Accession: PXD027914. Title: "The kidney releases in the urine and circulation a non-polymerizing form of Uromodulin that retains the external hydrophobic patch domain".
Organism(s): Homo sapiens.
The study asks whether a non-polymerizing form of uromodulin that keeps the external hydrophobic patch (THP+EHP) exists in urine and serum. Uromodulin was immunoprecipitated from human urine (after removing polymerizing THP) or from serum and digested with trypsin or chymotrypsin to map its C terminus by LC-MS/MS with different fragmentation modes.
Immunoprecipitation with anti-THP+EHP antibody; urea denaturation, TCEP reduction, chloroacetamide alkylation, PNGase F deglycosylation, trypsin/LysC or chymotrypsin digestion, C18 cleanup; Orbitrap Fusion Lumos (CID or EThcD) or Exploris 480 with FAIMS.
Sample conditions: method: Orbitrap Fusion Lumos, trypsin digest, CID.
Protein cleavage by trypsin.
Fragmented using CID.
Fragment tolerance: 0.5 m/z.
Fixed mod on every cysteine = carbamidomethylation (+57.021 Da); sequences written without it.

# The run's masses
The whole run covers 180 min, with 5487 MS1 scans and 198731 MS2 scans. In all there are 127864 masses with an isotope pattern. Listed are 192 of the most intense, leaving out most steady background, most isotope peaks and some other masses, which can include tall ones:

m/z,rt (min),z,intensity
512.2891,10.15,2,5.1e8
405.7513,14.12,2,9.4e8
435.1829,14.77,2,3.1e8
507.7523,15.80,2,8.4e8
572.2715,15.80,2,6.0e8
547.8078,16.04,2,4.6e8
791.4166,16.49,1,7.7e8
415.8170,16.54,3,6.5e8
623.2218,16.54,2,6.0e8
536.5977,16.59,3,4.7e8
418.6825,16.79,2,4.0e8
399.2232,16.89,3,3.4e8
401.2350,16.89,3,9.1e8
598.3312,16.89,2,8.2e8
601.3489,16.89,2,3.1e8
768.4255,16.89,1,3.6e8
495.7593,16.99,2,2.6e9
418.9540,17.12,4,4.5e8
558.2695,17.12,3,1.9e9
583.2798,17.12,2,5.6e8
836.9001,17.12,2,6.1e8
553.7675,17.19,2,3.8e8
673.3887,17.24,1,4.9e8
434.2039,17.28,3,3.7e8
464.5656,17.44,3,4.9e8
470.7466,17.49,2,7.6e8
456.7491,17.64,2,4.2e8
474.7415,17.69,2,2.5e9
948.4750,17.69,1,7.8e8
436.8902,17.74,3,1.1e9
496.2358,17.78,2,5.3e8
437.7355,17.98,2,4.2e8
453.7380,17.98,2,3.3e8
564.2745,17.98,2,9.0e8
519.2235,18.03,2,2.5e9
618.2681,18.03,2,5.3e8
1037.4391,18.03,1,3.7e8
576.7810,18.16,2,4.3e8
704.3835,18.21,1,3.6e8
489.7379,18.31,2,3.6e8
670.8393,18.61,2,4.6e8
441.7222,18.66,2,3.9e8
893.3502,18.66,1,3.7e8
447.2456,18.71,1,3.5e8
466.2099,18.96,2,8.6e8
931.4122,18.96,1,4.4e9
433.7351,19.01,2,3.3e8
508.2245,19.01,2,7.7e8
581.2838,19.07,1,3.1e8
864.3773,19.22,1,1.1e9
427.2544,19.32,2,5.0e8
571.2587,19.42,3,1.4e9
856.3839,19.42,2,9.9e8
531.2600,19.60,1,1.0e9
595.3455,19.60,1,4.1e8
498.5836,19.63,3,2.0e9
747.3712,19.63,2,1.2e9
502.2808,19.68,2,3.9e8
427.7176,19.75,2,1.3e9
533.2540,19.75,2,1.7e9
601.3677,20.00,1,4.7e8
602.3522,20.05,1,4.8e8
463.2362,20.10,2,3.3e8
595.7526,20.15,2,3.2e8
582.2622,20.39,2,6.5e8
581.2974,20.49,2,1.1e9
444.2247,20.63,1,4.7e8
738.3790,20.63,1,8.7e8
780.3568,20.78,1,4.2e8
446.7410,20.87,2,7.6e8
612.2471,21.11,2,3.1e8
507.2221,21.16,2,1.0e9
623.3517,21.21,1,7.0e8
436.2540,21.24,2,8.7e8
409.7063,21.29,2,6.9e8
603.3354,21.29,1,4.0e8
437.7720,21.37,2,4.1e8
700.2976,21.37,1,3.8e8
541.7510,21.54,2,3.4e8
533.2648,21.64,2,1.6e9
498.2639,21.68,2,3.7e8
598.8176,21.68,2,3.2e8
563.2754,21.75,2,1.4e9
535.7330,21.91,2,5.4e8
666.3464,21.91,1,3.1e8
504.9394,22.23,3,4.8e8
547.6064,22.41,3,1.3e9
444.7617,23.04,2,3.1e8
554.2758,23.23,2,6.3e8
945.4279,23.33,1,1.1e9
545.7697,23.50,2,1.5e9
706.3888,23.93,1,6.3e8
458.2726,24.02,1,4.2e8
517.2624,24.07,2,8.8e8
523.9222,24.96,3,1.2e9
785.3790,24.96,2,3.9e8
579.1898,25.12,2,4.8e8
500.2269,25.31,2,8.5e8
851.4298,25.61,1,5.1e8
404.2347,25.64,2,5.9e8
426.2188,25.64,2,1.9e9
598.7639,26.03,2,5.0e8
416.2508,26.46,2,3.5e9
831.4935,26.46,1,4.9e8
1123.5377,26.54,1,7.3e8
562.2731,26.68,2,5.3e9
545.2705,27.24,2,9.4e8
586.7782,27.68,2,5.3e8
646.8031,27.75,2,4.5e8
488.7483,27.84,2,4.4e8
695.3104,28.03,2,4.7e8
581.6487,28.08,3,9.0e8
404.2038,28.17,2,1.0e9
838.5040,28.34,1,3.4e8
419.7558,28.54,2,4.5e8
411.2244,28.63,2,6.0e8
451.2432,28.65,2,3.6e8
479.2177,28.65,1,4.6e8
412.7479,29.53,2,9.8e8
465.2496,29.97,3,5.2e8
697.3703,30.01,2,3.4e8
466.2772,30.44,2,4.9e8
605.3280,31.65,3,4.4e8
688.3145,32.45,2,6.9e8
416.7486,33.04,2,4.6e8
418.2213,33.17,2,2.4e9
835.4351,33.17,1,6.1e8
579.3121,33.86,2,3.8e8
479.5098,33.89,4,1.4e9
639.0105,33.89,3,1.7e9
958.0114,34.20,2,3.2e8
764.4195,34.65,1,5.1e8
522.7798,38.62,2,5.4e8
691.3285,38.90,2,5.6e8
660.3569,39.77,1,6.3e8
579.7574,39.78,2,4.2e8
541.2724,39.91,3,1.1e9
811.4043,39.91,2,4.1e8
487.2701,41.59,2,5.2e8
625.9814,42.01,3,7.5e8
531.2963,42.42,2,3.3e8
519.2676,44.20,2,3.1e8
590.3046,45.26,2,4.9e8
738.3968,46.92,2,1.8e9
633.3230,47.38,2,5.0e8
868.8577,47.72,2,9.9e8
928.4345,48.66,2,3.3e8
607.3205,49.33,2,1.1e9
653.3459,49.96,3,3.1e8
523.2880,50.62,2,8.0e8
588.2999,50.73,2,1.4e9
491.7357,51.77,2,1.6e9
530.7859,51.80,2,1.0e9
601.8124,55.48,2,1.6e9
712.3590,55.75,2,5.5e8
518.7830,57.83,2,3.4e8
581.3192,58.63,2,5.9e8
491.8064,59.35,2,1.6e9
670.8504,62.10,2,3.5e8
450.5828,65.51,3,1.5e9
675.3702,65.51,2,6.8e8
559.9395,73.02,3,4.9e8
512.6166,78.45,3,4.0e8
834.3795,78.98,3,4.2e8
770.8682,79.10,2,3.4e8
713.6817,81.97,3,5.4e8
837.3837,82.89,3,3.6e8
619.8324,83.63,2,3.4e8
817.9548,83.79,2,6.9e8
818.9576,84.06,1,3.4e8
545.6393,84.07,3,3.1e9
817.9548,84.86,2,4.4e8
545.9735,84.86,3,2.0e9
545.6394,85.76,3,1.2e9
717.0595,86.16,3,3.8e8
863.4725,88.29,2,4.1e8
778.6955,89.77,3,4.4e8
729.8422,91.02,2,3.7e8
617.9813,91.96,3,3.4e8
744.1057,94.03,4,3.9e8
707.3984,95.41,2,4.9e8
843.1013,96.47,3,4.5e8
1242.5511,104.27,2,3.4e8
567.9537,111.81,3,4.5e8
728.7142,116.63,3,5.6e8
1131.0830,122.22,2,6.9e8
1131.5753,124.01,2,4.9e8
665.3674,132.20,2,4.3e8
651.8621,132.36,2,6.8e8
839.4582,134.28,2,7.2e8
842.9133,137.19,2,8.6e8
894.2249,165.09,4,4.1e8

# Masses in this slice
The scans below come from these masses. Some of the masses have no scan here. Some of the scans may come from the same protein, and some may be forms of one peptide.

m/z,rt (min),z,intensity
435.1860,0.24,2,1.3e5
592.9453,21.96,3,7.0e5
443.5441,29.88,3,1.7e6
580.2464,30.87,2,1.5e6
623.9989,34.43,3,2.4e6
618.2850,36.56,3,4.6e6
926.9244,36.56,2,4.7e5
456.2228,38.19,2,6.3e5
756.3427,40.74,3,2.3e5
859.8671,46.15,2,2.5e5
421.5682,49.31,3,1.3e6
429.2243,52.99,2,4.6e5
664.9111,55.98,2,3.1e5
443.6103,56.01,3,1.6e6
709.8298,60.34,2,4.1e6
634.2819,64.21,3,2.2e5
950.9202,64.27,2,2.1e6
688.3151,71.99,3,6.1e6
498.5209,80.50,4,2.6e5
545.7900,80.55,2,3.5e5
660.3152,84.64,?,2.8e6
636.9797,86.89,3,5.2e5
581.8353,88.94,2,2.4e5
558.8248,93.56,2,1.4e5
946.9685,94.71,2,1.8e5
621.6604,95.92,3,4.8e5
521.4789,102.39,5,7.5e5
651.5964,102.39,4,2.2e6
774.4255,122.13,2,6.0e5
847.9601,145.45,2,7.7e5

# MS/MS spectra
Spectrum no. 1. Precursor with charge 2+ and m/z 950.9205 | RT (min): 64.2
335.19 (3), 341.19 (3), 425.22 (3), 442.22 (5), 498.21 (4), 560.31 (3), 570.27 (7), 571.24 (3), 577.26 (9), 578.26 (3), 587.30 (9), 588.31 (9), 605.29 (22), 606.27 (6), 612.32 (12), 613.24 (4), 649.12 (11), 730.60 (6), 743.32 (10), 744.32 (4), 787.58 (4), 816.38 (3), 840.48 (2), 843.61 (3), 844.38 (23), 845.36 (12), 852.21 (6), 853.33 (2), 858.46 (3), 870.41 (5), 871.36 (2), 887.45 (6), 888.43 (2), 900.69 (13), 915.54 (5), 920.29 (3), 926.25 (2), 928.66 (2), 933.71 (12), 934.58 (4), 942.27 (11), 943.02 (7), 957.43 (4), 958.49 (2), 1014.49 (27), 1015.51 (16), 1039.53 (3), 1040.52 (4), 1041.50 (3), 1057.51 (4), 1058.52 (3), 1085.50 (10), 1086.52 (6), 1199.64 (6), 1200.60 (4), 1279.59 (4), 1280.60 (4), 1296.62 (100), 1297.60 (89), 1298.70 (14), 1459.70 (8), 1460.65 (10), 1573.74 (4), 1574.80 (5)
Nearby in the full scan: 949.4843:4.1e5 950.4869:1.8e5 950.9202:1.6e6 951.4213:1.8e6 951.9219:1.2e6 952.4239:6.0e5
Peptide: TPENYPNAGLTMNYCR - 0.99
Source protein: Plasminogen (PLG, P00747)
Assigned peaks:
ion	m/z
y(2)	335.19
y(3)	498.21
y(4)	612.32
y(5)	743.32
y(6)	844.38
y(7)	957.43
y(8)	1014.49
y(9)	1085.50
y(10)	1199.64
y(11)	1296.62
y(11)^2+	649.12
y(12)	1459.70
y(13)	1573.74
y(15)^2+	900.69
b(4)	442.22
b(5)	605.29
b(7)	816.38
b(8)	887.45
b(10)	1057.51
y(11)-NH3	1279.59
b(4)-NH3	425.22
b(5)-H2O	587.30
b(8)-NH3	870.41
b(10)-H2O	1039.53
b(10)-NH3	1040.52
a(5)	577.26
precursor-H2O^2+	942.27
b(5) 13C	606.27
y(4) 13C	613.24
y(5) 13C	744.32
y(6) 13C	845.36
b(8)-NH3 13C	871.36
b(8) 13C	888.43
y(7) 13C	958.49
y(8) 13C	1015.51
b(10)-NH3 13C	1041.50
b(10) 13C	1058.52
y(9) 13C	1086.52
y(10) 13C	1200.60
y(11)-NH3 13C	1280.60
y(11) 13C	1297.60

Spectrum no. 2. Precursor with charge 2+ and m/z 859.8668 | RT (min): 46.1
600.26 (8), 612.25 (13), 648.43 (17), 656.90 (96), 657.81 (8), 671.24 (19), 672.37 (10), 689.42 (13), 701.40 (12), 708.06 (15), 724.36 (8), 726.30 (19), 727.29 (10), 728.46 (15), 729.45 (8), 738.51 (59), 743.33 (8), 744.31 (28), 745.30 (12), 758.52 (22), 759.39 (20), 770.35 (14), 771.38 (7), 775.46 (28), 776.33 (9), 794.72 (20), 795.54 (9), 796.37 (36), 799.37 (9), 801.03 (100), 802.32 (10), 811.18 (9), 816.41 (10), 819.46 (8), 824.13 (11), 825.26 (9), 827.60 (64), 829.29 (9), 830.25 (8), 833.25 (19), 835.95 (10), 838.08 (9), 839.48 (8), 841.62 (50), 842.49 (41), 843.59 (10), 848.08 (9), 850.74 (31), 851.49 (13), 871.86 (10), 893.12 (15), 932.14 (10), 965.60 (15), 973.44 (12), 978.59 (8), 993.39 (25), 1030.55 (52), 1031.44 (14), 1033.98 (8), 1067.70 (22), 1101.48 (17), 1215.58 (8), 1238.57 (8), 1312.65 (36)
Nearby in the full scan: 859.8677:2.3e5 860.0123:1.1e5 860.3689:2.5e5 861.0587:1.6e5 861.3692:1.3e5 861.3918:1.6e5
Peptide: ENYPNAGLTM[+15.9949]NYCR - 0.99
Source protein: Plasminogen (PLG, P00747)
Assigned peaks:
ion	m/z
y(4)	612.25
y(7)	973.44
y(8)	1030.55
y(9)	1101.48
y(10)	1215.58
y(11)	1312.65
y(11)^2+	656.90
y(12)^2+	738.51
b(6)	689.42
b(5)-H2O	600.26
b(6)-H2O	671.24
b(7)-H2O	728.46
precursor-H2O^2+	850.74
y(8) 13C	1031.44

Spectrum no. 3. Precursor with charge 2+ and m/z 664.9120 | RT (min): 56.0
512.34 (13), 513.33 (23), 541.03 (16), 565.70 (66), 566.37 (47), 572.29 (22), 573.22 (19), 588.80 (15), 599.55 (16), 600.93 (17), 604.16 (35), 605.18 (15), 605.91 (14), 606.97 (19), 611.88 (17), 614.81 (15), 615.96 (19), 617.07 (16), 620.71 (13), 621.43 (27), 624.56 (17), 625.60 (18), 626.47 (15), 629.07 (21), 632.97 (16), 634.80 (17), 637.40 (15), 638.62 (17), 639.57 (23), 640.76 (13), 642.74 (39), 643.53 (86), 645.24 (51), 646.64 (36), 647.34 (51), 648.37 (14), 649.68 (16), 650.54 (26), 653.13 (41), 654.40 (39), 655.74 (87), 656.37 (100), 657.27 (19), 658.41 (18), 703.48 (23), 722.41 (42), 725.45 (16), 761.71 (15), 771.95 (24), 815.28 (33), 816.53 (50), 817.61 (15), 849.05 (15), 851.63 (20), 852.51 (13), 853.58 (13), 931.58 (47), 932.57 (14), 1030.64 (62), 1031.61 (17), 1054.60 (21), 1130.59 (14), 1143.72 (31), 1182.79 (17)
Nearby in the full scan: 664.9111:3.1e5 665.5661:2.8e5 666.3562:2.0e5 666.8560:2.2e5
Peptide: GKIVDLVSELKK - 0.99
Source protein: Kallistatin (SERPINA4, P29622)
Assigned peaks:
ion	m/z
y(6)	703.48
y(7)	816.53
y(8)	931.58
y(9)	1030.64
y(10)	1143.72
b(5)	513.33
b(7)	725.45
b(10)	1054.60
b(11)	1182.79
precursor-H2O^2+	655.74
y(7) 13C	817.61
y(8) 13C	932.57
y(9) 13C	1031.61

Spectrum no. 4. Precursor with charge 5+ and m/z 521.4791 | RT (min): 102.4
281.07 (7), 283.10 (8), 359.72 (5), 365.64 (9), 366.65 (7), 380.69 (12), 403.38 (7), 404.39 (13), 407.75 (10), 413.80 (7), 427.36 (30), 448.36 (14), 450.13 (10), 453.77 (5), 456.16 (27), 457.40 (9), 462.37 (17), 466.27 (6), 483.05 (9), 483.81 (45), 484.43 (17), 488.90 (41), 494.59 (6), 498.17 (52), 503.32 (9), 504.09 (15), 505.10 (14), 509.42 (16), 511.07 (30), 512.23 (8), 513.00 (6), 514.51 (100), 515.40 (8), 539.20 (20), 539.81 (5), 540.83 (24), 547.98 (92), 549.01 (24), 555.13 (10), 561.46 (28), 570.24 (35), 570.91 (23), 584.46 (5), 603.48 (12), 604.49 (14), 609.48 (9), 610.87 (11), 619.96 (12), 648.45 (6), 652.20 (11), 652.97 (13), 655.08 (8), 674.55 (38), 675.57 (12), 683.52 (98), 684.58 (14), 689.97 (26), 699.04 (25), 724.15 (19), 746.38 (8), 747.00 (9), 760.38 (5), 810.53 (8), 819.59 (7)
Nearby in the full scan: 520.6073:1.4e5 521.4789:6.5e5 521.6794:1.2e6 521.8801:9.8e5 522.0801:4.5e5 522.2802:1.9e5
Peptide: LFHTNFYDTVGTIQLINDHVKK - 0.90
Source protein: Kallistatin (SERPINA4, P29622)
Assigned peaks:
ion	m/z
y(7)^2+	427.36
y(8)^2+	483.81
y(9)^2+	547.98
y(10)^2+	604.49
y(11)^2+	655.08
y(12)^2+	683.52
b(6)	760.38
b(6)^2+	380.69
b(7)^2+	462.37
b(9)^2+	570.24
b(10)^2+	619.96
b(11)^2+	648.45
b(12)^2+	699.04
b(14)^2+	819.59
b(13)-H2O^2+	746.38

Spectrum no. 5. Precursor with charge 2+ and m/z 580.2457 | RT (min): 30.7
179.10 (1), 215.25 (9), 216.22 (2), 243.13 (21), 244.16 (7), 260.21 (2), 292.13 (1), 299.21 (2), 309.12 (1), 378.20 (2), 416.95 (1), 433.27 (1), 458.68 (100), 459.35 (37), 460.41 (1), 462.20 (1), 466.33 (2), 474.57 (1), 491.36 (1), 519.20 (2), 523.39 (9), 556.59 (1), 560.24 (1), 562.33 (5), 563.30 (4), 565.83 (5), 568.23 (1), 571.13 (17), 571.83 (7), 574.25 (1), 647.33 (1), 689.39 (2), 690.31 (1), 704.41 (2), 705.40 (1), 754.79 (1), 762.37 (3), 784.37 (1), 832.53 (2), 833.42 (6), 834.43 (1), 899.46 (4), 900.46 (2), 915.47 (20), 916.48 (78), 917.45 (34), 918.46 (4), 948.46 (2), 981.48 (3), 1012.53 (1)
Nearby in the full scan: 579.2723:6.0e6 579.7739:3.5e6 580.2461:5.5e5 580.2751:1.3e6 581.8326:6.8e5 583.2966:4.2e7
Peptide: NPDADKGPWC - 0.90
Source protein: Plasminogen (PLG, P00747)
Assigned peaks:
ion	m/z
y(6)	762.37
y(7)	833.42
y(8)	948.46
y(9)^2+	523.39
b(9)	981.48
precursor-H2O^2+	571.13
y(7) 13C	834.43

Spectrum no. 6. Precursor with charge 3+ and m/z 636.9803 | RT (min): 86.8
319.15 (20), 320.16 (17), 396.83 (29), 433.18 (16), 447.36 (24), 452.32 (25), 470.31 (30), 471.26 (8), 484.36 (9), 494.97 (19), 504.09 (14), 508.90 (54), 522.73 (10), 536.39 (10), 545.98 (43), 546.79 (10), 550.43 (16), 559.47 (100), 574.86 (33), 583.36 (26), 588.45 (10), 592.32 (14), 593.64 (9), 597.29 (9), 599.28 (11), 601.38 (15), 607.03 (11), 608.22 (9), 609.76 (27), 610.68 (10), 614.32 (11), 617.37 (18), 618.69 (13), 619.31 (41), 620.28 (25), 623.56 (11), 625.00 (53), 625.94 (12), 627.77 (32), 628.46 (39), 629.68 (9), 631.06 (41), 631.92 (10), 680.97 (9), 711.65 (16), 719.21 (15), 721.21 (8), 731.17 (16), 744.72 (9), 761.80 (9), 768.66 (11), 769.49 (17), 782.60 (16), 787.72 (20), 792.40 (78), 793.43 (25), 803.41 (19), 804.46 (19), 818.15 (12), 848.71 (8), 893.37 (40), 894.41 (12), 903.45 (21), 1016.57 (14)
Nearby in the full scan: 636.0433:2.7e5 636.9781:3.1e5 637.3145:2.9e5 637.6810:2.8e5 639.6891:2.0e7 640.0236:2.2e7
Peptide: M[+15.9949]REIEEVLTPEM[+15.9949]LMR - 0.75; M[+15.9949]REIEEVLTPEMLM[+15.9949]R - 0.25
Positional isomers that this scan does not fully resolve.
Source protein: Kallistatin (SERPINA4, P29622)
Assigned peaks under the best match:
ion	m/z
y(6)	792.40
y(7)	893.37
y(7)^2+	447.36
y(8)^2+	504.09
y(13)^2+	803.41
b(3)	433.18
b(7)	903.45
b(7)^2+	452.32
b(8)	1016.57
b(8)^2+	508.90
b(9)^2+	559.47
precursor-H2O^3+	631.06
y(6) 13C	793.43
y(7) 13C	894.41

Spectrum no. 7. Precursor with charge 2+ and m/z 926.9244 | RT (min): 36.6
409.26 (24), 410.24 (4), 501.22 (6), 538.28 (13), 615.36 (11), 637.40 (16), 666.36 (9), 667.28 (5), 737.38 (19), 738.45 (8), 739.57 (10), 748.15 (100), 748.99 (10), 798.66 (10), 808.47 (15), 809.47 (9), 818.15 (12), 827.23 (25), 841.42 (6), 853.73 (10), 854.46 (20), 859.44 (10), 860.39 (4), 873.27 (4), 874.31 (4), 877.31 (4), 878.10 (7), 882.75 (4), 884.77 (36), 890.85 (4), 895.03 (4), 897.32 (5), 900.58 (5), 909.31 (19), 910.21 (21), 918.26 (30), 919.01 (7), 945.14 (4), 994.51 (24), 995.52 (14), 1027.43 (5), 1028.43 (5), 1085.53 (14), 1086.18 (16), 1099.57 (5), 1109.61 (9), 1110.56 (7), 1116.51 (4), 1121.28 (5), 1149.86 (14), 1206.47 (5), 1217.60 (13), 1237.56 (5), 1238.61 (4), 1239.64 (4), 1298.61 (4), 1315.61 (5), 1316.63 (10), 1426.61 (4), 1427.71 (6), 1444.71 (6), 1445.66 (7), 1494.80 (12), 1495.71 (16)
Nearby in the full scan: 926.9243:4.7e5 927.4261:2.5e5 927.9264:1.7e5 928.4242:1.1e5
Peptide: VTGTPCQDWAAQEPHR - 0.99
Source protein: Plasminogen (PLG, P00747)
Assigned peaks:
ion	m/z
y(3)	409.26
y(4)	538.28
y(5)	666.36
y(6)	737.38
y(7)	808.47
y(8)	994.51
y(9)	1109.61
y(10)	1237.56
y(12)	1494.80
y(12)^2+	748.15
y(13)^2+	798.66
y(14)^2+	827.23
b(8)	859.44
b(10)	1116.51
b(12)	1315.61
b(13)	1444.71
b(8)-H2O	841.42
b(9)-H2O	1027.43
b(9)-NH3	1028.43
b(10)-NH3	1099.57
b(12)-NH3	1298.61
b(13)-H2O	1426.61
b(13)-NH3	1427.71
precursor-H2O^2+	918.26
y(3) 13C	410.24
y(5) 13C	667.28
y(6) 13C	738.45
y(7) 13C	809.47
b(8) 13C	860.39
y(8) 13C	995.52
y(9) 13C	1110.56
y(10) 13C	1238.61

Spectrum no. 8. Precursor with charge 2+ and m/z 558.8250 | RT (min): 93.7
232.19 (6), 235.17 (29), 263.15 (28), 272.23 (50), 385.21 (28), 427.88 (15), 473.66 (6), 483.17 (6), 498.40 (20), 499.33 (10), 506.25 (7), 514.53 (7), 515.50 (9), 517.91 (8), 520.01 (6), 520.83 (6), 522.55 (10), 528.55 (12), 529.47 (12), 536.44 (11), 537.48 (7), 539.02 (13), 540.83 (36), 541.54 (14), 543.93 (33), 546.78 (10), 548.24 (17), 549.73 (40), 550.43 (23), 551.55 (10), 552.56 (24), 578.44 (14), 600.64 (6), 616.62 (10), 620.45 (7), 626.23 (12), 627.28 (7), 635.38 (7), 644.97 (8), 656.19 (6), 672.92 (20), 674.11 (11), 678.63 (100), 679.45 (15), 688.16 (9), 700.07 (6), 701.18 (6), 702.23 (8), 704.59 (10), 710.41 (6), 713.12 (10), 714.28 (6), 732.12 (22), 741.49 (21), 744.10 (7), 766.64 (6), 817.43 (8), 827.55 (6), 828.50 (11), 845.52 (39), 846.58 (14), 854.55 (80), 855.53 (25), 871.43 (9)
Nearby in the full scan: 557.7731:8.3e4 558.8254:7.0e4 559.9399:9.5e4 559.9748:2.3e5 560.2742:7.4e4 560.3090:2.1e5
Peptide: YVLDQILPR - 0.99
Source protein: Kallistatin (SERPINA4, P29622)
Assigned peaks:
ion	m/z
y(2)	272.23
y(3)	385.21
y(4)	498.40
y(6)	741.49
y(7)	854.55
y(7)^2+	427.88
b(2)	263.15
b(7)	845.52
b(7)-H2O	827.55
b(7)-NH3	828.50
a(2)	235.17
precursor-H2O^2+	549.73
b(7) 13C	846.58
y(7) 13C	855.53

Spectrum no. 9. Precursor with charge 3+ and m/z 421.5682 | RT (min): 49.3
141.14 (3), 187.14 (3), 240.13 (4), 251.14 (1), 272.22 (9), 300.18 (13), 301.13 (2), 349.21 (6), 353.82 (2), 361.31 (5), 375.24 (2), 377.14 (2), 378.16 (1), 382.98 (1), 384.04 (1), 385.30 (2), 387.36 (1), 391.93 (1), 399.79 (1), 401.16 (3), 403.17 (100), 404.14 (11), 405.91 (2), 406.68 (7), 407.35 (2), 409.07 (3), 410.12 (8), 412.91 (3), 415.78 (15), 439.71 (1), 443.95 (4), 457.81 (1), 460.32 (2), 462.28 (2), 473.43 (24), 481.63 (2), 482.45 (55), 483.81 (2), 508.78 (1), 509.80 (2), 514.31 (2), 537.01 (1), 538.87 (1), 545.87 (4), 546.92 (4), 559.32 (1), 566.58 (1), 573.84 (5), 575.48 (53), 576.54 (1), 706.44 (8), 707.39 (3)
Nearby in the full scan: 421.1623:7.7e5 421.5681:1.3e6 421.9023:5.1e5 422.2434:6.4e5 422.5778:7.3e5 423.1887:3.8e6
Peptide: LWEKPFISSR - 0.98
Source protein: Kallistatin (SERPINA4, P29622)
Assigned peaks:
ion	m/z
y(3)	349.21
y(6)	706.44
y(8)^2+	482.45
y(9)^2+	575.48
b(2)	300.18
y(8)-H2O^2+	473.43
a(2)	272.22
precursor-H2O^3+	415.78
y(6) 13C	707.39

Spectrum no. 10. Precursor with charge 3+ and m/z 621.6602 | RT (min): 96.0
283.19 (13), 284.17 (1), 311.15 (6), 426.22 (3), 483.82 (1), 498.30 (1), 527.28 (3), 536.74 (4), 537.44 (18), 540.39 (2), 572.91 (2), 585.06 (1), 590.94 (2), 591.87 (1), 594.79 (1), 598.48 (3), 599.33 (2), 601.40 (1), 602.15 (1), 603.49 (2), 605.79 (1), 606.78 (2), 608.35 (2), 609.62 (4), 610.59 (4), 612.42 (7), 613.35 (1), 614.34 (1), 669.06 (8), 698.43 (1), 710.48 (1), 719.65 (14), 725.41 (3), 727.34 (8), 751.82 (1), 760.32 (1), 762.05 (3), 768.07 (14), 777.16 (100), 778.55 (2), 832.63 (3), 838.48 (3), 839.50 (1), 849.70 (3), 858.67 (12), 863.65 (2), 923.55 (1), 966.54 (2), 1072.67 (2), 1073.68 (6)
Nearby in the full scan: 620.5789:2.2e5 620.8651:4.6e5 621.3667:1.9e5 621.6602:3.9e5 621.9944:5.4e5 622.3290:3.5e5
Peptide: FYDTVGTIQLINDHVK - 0.99
Source protein: Kallistatin (SERPINA4, P29622)
Assigned peaks:
ion	m/z
y(5)	612.42
y(6)	725.41
y(7)	838.48
y(8)	966.54
y(12)^2+	669.06
y(13)^2+	719.65
y(14)^2+	777.16
y(15)^2+	858.67
b(2)	311.15
b(3)	426.22
b(4)	527.28
y(14)-H2O^2+	768.07
b(5)-H2O	608.35
a(2)	283.19
y(5) 13C	613.35
y(7) 13C	839.50

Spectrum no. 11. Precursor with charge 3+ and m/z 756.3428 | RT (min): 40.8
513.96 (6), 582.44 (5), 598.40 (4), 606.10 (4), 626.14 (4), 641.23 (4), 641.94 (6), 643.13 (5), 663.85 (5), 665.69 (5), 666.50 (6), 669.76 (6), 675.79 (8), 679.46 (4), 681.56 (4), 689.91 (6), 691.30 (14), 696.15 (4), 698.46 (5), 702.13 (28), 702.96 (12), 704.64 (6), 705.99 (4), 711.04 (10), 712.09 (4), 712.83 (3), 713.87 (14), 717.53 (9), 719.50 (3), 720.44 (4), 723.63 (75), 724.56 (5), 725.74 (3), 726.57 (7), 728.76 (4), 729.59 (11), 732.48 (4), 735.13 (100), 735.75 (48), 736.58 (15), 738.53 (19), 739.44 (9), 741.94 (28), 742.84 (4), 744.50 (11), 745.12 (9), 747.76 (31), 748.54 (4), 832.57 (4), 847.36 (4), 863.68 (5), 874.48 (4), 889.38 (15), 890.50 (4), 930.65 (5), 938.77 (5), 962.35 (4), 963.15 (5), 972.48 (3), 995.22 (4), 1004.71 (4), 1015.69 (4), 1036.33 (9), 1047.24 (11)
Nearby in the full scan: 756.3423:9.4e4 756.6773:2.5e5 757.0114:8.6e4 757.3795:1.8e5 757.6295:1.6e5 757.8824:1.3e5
Peptide: VPM[+15.9949]M[+15.9949]LQDQEHHWYLHDR - 0.90
Source protein: Kallistatin (SERPINA4, P29622)
Assigned peaks:
ion	m/z
y(6)	889.38
y(10)^2+	711.04
y(15)^2+	1036.33
y(15)^3+	691.30
y(16)^3+	723.63
b(6)	732.48
b(7)	847.36
b(16)^2+	1047.24
y(6) 13C	890.50

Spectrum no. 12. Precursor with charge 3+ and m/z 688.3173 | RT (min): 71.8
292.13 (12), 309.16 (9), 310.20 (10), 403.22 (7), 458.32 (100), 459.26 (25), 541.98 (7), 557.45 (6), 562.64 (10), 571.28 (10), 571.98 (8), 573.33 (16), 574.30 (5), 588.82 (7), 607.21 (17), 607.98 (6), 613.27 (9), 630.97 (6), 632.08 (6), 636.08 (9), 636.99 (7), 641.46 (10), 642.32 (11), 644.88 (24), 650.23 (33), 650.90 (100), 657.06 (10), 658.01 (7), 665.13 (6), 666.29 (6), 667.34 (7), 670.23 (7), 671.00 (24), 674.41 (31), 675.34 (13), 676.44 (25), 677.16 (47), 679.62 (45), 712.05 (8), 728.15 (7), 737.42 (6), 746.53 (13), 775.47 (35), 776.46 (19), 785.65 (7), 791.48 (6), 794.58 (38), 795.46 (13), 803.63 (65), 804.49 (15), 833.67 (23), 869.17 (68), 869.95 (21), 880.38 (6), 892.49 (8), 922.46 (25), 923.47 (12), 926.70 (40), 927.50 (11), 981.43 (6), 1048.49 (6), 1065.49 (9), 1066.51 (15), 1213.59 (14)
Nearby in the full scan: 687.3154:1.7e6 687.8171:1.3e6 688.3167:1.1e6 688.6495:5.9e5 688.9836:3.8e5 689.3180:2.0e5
Peptide: NPDADKGPWCFTTDPSVR - 0.99
Source protein: Plasminogen (PLG, P00747)
Assigned peaks:
ion	m/z
y(4)	458.32
y(5)	573.33
y(6)	674.41
y(7)	775.47
y(8)	922.46
y(9)^2+	541.98
y(12)^2+	712.05
y(14)^2+	833.67
y(15)^2+	869.17
y(16)^2+	926.70
b(6)	641.46
b(9)	981.43
b(10)^2+	571.28
b(11)^2+	644.88
b(14)^2+	803.63
y(9)-NH3	1065.49
b(3)-H2O	309.16
b(3)-NH3	310.20
b(14)-H2O^2+	794.58
y(4) 13C	459.26
y(5) 13C	574.30
y(6) 13C	675.34
y(7) 13C	776.46
y(8) 13C	923.47

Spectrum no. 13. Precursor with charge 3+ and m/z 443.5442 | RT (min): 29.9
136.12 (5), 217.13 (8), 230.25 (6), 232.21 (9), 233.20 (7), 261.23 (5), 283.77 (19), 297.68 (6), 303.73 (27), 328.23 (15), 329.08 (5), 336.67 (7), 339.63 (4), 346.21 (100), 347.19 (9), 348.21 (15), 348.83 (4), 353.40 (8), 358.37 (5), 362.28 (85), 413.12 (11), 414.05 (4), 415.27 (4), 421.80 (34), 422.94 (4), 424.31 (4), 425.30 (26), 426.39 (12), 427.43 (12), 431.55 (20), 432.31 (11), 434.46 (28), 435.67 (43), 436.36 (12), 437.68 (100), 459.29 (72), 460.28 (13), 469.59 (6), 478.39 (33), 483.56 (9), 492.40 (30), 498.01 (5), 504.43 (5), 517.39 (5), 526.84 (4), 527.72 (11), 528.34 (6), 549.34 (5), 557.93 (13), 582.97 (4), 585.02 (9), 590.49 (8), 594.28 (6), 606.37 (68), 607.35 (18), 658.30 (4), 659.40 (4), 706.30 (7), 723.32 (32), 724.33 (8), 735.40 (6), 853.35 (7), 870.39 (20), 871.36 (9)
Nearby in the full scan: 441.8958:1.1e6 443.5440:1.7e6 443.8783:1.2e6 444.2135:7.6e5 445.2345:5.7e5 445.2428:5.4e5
Peptide: CNRYEFLNGR - 0.99
Source protein: Plasminogen (PLG, P00747)
Assigned peaks:
ion	m/z
y(2)	232.21
y(3)	346.21
y(4)	459.29
y(4)^2+	230.25
y(5)	606.37
y(5)^2+	303.73
y(6)	735.40
y(8)^2+	527.72
y(9)^2+	585.02
b(4)	594.28
b(4)^2+	297.68
b(5)	723.32
b(5)^2+	362.28
b(6)	870.39
b(6)^2+	435.67
b(7)^2+	492.40
b(8)^2+	549.34
y(3)-H2O	328.23
b(3)-H2O	413.12
b(5)-NH3	706.30
b(5)-H2O^2+	353.40
b(6)-NH3	853.35
precursor-H2O^3+	437.68
Y immonium	136.12
b(3)-H2O 13C	414.05
y(4) 13C	460.28
y(5) 13C	607.35
b(5) 13C	724.33
b(6) 13C	871.36

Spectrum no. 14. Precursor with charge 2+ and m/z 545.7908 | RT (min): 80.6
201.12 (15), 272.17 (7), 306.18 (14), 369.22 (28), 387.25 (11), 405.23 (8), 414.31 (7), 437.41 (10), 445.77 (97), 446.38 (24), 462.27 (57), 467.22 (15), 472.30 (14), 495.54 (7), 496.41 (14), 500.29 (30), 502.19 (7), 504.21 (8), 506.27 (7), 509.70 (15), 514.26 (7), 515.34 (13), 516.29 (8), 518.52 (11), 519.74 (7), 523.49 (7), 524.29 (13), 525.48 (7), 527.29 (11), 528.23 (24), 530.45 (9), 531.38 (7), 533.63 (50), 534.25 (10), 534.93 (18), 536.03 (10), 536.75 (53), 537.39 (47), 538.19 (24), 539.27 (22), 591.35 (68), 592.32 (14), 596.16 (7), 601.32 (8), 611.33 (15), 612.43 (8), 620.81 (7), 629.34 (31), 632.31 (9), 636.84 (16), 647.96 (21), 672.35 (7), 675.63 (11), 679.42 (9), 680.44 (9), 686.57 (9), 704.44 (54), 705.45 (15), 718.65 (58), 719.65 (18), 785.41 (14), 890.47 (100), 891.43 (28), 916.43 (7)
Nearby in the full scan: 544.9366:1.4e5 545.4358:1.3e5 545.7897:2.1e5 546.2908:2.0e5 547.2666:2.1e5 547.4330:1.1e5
Peptide: VTWIEGVMR - 0.99
Source protein: Plasminogen (PLG, P00747)
Assigned peaks:
ion	m/z
y(2)	306.18
y(3)	405.23
y(4)	462.27
y(5)	591.35
y(6)	704.44
y(7)	890.47
y(7)^2+	445.77
y(8)^2+	496.41
b(2)	201.12
b(3)	387.25
b(4)	500.29
b(5)	629.34
b(7)	785.41
b(8)	916.43
b(3)-H2O	369.22
b(5)-H2O	611.33
a(4)	472.30
a(5)	601.32
precursor-H2O^2+	536.75
y(5) 13C	592.32
b(5)-H2O 13C	612.43
y(6) 13C	705.45
y(7) 13C	891.43

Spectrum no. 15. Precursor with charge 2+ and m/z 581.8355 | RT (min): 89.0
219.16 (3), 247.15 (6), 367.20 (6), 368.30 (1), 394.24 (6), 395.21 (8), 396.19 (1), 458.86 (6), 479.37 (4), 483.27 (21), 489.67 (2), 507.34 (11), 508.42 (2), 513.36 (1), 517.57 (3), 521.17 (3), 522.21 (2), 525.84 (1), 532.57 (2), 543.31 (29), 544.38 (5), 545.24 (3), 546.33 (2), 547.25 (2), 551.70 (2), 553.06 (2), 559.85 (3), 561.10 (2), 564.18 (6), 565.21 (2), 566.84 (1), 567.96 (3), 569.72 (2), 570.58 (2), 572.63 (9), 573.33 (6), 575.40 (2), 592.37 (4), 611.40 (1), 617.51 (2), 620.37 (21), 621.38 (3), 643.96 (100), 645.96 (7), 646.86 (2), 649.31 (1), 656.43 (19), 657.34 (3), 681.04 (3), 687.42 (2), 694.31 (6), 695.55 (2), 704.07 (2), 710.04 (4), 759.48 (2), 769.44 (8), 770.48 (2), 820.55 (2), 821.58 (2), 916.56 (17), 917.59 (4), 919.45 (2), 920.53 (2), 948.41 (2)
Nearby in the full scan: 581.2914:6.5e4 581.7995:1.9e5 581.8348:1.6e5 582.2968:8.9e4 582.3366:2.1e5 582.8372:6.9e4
Peptide: VFFILPNQGK - 0.99
Source protein: Kallistatin (SERPINA4, P29622)
Assigned peaks:
ion	m/z
y(5)	543.31
y(6)	656.43
y(7)	769.44
y(8)	916.56
y(8)^2+	458.86
b(2)	247.15
b(3)	394.24
b(4)	507.34
b(5)	620.37
a(2)	219.16
a(4)	479.37
a(5)	592.37
precursor-H2O^2+	572.63
b(4) 13C	508.42
y(5) 13C	544.38
b(5) 13C	621.38
y(6) 13C	657.34
y(7) 13C	770.48
y(8) 13C	917.59

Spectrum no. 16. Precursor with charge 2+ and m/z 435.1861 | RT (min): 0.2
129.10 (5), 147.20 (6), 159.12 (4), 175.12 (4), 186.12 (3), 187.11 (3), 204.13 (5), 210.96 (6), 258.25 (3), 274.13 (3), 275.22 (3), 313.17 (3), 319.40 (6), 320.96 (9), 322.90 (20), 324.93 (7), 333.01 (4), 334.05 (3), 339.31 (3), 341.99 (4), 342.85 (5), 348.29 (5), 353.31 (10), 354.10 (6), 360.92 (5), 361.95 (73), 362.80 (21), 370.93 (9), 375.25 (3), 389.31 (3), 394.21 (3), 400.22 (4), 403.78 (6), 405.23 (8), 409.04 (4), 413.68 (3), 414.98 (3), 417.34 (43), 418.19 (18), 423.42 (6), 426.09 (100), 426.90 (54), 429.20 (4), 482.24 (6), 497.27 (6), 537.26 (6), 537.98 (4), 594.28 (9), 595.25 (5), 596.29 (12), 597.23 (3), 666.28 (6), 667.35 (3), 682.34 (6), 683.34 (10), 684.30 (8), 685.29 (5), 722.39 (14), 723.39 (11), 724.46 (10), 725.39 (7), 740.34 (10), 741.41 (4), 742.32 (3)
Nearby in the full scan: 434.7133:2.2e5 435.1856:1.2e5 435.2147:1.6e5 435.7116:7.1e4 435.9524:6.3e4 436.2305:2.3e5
Peptide: SGENYDGK - 0.99
Source protein: Plasminogen (PLG, P00747)
Assigned peaks:
ion	m/z
y(1)	147.20
y(2)	204.13
y(4)	482.24
y(5)	596.29
b(3)	274.13
b(6)	666.28
precursor-H2O^2+	426.09
y(5) 13C	597.23
b(6) 13C	667.35

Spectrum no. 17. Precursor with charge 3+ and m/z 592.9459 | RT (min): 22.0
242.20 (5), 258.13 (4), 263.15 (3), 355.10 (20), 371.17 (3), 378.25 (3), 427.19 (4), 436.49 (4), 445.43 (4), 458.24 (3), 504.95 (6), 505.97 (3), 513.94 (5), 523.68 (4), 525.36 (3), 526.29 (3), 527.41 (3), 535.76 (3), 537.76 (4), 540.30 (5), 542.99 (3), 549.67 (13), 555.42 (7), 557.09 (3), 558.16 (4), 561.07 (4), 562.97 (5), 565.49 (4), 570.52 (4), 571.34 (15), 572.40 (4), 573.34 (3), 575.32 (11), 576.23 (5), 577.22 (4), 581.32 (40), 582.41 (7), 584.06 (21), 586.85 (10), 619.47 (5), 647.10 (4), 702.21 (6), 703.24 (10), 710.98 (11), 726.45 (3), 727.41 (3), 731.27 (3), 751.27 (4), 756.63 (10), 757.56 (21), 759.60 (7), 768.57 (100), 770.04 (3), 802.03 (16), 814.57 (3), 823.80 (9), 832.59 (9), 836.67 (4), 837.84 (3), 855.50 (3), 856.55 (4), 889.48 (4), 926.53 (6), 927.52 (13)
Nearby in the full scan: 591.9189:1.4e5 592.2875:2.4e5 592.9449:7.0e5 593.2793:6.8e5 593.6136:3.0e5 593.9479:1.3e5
Compared with scan 11, this peptide measures about 490.19 Da lighter. Shared peaks include that scan's y(6) and y(10)^2+. Shifted by that mass, divided by the ion's charge: scan 11's b(6) to 242.20 (b(2) here), b(16)^2+ to 802.03 (b(12)^2+ here).
Peptide: LQDQEHHWYLHDR - 0.99
Source protein: Kallistatin (SERPINA4, P29622)
Assigned peaks:
ion	m/z
y(3)	427.19
y(4)	540.30
y(5)	703.24
y(6)	889.48
y(7)^2+	513.94
y(10)^2+	710.98
y(11)^2+	768.57
y(12)^2+	832.59
b(2)	242.20
b(6)	751.27
b(12)^2+	802.03

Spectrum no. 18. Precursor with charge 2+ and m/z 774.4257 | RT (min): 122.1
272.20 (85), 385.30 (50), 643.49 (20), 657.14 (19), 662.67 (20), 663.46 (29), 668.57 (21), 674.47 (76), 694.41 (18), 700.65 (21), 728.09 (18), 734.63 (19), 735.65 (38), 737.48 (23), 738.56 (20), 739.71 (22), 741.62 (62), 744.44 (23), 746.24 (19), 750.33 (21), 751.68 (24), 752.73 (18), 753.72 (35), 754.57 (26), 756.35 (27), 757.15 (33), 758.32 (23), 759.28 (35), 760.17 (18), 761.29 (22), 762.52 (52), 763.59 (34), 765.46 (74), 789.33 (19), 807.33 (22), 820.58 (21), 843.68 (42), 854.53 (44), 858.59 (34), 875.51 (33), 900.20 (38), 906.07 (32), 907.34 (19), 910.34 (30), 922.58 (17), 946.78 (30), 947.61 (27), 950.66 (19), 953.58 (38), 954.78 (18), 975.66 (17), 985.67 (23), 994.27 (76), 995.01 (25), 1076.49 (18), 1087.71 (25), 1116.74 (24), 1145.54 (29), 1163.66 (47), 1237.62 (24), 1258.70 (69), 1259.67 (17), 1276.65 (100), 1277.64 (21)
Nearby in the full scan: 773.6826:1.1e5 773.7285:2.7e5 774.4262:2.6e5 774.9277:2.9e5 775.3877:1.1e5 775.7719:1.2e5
Relative to scan 8, the neutral mass is about 431.20 Da heavier. Shared peaks include that scan's y(2), y(3), y(6) and y(7). Moved by the same mass: scan 8's b(2) to 694.41 (b(7) here), b(7) to 1276.65 (b(12) here).
Peptide: SISGSYVLDQILPR - 0.99
Source protein: Kallistatin (SERPINA4, P29622)
Assigned peaks:
ion	m/z
y(2)	272.20
y(3)	385.30
y(6)	741.62
y(7)	854.53
y(8)	953.58
y(9)	1116.74
y(12)^2+	674.47
b(7)	694.41
b(8)	807.33
b(9)	922.58
b(11)	1163.66
b(12)	1276.65
b(11)-H2O	1145.54
b(12)-H2O	1258.70
precursor-H2O^2+	765.46
b(12) 13C	1277.64

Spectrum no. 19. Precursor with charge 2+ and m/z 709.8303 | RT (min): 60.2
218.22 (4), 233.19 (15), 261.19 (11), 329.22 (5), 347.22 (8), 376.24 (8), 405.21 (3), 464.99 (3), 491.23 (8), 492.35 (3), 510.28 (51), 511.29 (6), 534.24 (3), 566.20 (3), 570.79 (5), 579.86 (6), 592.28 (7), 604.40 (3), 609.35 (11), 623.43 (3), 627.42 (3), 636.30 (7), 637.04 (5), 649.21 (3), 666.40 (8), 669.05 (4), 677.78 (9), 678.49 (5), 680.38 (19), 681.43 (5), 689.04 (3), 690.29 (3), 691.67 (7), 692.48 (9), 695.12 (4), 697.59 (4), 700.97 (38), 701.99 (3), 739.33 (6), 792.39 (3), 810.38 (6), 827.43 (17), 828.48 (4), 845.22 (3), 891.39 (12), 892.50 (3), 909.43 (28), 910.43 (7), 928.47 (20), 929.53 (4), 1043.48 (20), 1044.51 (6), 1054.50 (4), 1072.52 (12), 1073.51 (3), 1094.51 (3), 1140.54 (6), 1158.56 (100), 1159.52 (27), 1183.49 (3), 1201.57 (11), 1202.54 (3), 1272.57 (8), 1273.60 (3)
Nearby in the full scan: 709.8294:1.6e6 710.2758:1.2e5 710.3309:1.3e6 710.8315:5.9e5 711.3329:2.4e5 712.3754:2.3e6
Peptide: FLN[+0.9840]DTM[+15.9949]AVYEAK - 0.99
Source protein: Kallistatin (SERPINA4, P29622)
Assigned peaks:
ion	m/z
y(2)	218.22
y(3)	347.22
y(4)	510.28
y(5)	609.35
y(6)	680.38
y(7)	827.43
y(8)	928.47
y(9)	1043.48
y(10)	1158.56
y(10)^2+	579.86
y(11)^2+	636.30
b(2)	261.19
b(3)	376.24
b(4)	491.23
b(6)	739.33
b(8)	909.43
b(9)	1072.52
b(10)	1201.57
b(11)	1272.57
y(3)-H2O	329.22
y(10)-H2O	1140.54
b(7)-H2O	792.39
b(8)-H2O	891.39
b(9)-H2O	1054.50
b(10)-H2O	1183.49
a(2)	233.19
precursor-H2O^2+	700.97
y(4) 13C	511.29
y(6) 13C	681.43
y(7) 13C	828.48
y(8) 13C	929.53
b(9) 13C	1073.51
y(10) 13C	1159.52
b(10) 13C	1202.54
b(11) 13C	1273.60

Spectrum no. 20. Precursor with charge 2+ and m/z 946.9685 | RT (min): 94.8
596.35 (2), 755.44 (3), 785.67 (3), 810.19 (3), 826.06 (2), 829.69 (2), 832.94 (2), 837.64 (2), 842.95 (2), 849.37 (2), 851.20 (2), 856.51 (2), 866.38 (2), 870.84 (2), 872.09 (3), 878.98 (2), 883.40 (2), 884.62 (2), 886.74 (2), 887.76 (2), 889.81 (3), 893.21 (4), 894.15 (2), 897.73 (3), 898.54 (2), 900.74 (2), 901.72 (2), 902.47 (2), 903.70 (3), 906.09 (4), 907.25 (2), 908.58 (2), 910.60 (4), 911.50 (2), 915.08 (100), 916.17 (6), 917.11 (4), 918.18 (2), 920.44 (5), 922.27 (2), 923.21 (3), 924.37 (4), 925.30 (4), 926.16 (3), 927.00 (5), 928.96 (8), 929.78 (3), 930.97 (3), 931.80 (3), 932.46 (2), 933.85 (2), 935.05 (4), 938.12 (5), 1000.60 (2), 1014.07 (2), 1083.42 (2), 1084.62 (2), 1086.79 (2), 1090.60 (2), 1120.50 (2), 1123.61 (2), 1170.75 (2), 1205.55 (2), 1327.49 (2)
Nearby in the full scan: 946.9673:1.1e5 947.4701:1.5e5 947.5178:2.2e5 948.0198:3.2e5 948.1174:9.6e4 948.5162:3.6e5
Peptide: MREIEEVLTPEM[+15.9949]LMR - 0.35; MREIEEVLTPEMLM[+15.9949]R - 0.25
Positional isomers that this scan does not fully resolve.
Source protein: Kallistatin (SERPINA4, P29622), if the peptide is right
Assigned peaks under the best match:
ion	m/z
b(8)	1000.60

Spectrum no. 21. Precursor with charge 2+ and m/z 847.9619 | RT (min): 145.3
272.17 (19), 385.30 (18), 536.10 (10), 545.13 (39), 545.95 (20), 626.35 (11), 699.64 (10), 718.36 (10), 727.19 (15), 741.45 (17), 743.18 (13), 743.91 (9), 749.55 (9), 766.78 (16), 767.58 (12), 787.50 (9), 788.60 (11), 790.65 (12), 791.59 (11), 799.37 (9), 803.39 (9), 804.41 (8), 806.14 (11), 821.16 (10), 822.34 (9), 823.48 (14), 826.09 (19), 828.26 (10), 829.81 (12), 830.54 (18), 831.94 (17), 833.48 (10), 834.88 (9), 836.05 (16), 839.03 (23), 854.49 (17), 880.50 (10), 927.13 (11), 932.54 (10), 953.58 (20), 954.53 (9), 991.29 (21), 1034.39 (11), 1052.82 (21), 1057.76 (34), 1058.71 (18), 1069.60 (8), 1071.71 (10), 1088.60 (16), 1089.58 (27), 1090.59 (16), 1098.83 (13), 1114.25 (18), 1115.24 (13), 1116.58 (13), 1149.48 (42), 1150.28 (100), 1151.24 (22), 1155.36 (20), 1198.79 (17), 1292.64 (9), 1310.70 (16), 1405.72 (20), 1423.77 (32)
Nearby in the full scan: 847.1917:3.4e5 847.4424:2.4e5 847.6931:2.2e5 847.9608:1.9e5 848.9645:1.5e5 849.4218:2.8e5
Relative to scan 18, the neutral mass is about 147.07 Da heavier. Recurring here: that scan's y(2), y(3), y(6), y(7), y(8) and y(9). Shifted by that mass: that scan's b(9) to 1069.60 (b(10) here), b(11) to 1310.70 (b(12) here), b(12) to 1423.77 (b(13) here).
Peptide: FSISGSYVLDQILPR - 0.99
Source protein: Kallistatin (SERPINA4, P29622)
Assigned peaks:
ion	m/z
y(2)	272.17
y(3)	385.30
y(5)	626.35
y(6)	741.45
y(7)	854.49
y(8)	953.58
y(9)	1116.58
b(10)	1069.60
b(12)	1310.70
b(13)	1423.77
b(8)-H2O	823.48
b(12)-H2O	1292.64
b(13)-H2O	1405.72
precursor-H2O^2+	839.03

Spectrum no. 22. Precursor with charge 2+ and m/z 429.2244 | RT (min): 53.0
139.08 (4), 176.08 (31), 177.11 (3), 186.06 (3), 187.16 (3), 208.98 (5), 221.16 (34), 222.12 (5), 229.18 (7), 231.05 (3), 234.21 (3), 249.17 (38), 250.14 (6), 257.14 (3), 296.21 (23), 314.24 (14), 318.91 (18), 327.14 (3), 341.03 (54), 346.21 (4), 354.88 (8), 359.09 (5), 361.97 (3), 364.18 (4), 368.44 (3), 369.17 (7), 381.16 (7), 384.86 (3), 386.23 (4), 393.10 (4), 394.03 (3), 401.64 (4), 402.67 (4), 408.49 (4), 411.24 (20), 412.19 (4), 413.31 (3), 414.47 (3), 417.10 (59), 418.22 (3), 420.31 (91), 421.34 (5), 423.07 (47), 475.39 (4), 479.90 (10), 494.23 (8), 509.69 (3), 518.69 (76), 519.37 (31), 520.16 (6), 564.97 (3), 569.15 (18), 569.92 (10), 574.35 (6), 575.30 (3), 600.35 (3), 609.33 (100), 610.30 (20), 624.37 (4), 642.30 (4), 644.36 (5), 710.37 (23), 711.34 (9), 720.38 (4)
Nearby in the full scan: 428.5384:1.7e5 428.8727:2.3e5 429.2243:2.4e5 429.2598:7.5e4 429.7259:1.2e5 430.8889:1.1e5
Peptide: FTDLFSK - 0.99
Source protein: Kallistatin (SERPINA4, P29622)
Assigned peaks:
ion	m/z
y(2)	234.21
y(3)	381.16
y(4)	494.23
y(5)	609.33
y(6)	710.37
b(2)	249.17
b(5)	624.37
b(6)	711.34
y(5)-H2O^2+	296.21
b(2)-H2O	231.05
b(3)-H2O	346.21
a(2)	221.16
precursor-H2O^2+	420.31
y(5) 13C	610.30

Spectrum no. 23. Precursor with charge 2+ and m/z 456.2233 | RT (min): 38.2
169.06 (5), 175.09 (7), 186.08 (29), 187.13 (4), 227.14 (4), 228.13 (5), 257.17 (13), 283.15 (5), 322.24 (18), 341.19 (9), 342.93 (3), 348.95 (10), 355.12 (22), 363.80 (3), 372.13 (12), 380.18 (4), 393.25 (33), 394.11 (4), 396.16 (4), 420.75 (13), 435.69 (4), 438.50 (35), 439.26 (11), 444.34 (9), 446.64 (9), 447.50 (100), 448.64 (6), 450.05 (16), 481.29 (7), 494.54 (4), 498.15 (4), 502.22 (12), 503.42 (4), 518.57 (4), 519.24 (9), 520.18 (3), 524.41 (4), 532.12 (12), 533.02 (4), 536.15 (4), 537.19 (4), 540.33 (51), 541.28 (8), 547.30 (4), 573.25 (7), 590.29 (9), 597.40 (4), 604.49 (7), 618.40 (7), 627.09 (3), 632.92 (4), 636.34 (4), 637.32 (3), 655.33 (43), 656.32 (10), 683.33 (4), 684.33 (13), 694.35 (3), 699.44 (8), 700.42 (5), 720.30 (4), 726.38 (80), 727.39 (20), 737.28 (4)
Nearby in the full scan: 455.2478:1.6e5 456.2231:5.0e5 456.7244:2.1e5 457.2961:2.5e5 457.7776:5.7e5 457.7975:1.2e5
Peptide: ANADFAFR - 0.99
Source protein: Kallistatin (SERPINA4, P29622)
Assigned peaks:
ion	m/z
y(1)	175.09
y(2)	322.24
y(3)	393.25
y(4)	540.33
y(5)	655.33
y(6)	726.38
y(7)^2+	420.75
b(2)	186.08
b(3)	257.17
b(4)	372.13
b(5)	519.24
b(6)	590.29
b(7)	737.28
b(2)-NH3	169.06
b(4)-NH3	355.12
b(5)-NH3	502.22
b(6)-NH3	573.25
b(7)-NH3	720.30
precursor-H2O^2+	447.50
y(3) 13C	394.11
b(5) 13C	520.18
y(4) 13C	541.28
y(5) 13C	656.32
y(6) 13C	727.39

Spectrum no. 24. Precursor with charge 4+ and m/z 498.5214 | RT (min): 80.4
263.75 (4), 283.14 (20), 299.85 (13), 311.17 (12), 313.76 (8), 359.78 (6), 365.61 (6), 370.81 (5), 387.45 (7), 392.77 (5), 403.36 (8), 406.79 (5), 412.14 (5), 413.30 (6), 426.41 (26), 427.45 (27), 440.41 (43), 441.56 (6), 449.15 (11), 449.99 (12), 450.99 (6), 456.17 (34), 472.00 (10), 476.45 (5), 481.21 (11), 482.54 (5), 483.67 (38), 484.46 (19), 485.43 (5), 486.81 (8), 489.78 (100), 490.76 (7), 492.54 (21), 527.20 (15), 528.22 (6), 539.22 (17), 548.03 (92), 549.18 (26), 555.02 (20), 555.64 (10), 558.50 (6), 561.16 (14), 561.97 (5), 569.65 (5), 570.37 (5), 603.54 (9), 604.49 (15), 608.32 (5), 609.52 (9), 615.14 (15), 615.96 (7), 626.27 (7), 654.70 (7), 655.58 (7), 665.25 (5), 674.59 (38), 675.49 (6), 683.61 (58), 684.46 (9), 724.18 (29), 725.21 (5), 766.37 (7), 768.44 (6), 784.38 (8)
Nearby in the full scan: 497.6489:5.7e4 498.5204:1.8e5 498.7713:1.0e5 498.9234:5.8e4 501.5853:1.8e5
Against scan 10, the neutral mass is about 128.10 Da heavier. Recurring here: scan 10's b(2), b(3) and b(4).
Peptide: FYDTVGTIQLINDHVKK - 0.99
Source protein: Kallistatin (SERPINA4, P29622)
Assigned peaks:
ion	m/z
y(7)^2+	427.45
y(8)^2+	483.67
y(9)^2+	548.03
y(10)^2+	604.49
y(12)^3+	456.17
b(2)	311.17
b(3)	426.41
b(4)	527.20
b(7)	784.38
b(8)-H2O^2+	440.41
y(5)^2+ or b(5)^2+	313.76
b(10)-H2O^2+ or y(15)^3+	561.16
b(12)-H2O^2+ or y(12)-H2O^2+	674.59
y(12)^2+ or b(12)^2+	683.61
b(4) 13C	528.22

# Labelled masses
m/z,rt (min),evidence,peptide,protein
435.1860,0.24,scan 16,SGENYDGK,PLG
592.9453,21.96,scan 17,LQDQEHHWYLHDR,SERPINA4
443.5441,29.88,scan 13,CNRYEFLNGR,PLG
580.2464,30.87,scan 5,NPDADKGPWC,PLG
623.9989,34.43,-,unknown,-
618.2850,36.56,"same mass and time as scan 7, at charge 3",VTGTPCQDWAAQEPHR,PLG
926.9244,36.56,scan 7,VTGTPCQDWAAQEPHR,PLG
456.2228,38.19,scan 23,ANADFAFR,SERPINA4
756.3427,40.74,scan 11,VPM[+15.9949]M[+15.9949]LQDQEHHWYLHDR,SERPINA4
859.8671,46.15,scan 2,ENYPNAGLTM[+15.9949]NYCR,PLG
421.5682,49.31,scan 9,LWEKPFISSR,SERPINA4
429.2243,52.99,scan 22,FTDLFSK,SERPINA4
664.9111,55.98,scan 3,GKIVDLVSELKK,SERPINA4
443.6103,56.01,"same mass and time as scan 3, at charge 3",GKIVDLVSELKK,SERPINA4
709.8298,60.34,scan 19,FLN[+0.9840]DTM[+15.9949]AVYEAK,SERPINA4
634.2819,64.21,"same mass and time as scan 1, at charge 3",TPENYPNAGLTMNYCR,PLG
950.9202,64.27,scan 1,TPENYPNAGLTMNYCR,PLG
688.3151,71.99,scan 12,NPDADKGPWCFTTDPSVR,PLG
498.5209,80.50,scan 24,FYDTVGTIQLINDHVKK,SERPINA4
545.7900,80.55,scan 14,VTWIEGVMR,PLG
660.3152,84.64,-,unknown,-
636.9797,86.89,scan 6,M[+15.9949]REIEEVLTPEM[+15.9949]LMR (site uncertain),SERPINA4
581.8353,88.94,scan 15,VFFILPNQGK,SERPINA4
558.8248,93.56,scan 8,YVLDQILPR,SERPINA4
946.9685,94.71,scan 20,MREIEEVLTPEM[+15.9949]LMR (only a guess),"SERPINA4, if the peptide is right"
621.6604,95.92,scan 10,FYDTVGTIQLINDHVK,SERPINA4
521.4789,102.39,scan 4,LFHTNFYDTVGTIQLINDHVKK,SERPINA4
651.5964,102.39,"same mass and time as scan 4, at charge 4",LFHTNFYDTVGTIQLINDHVKK,SERPINA4
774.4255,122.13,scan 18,SISGSYVLDQILPR,SERPINA4
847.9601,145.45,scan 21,FSISGSYVLDQILPR,SERPINA4

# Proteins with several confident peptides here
- Scans 1, 2, 5, 7, 12, 13, 14 and 16: 8 peptides of Plasminogen (PLG, P00747). These scans cover residues 189-196, 412-445, 497-512, 729-738 and 800-808 of its 810 residues.
- Scans 3, 4, 6, 8, 9, 10, 11, 15, 17, 18, 19, 21, 22, 23 and 24: 15 peptides of Kallistatin (SERPINA4, P29622). These scans cover residues 54-61, 155-188, 192-203, 218-227, 243-259, 276-300, 321-335 and 338-344 of its 427 residues. Scan 20 may belong here too.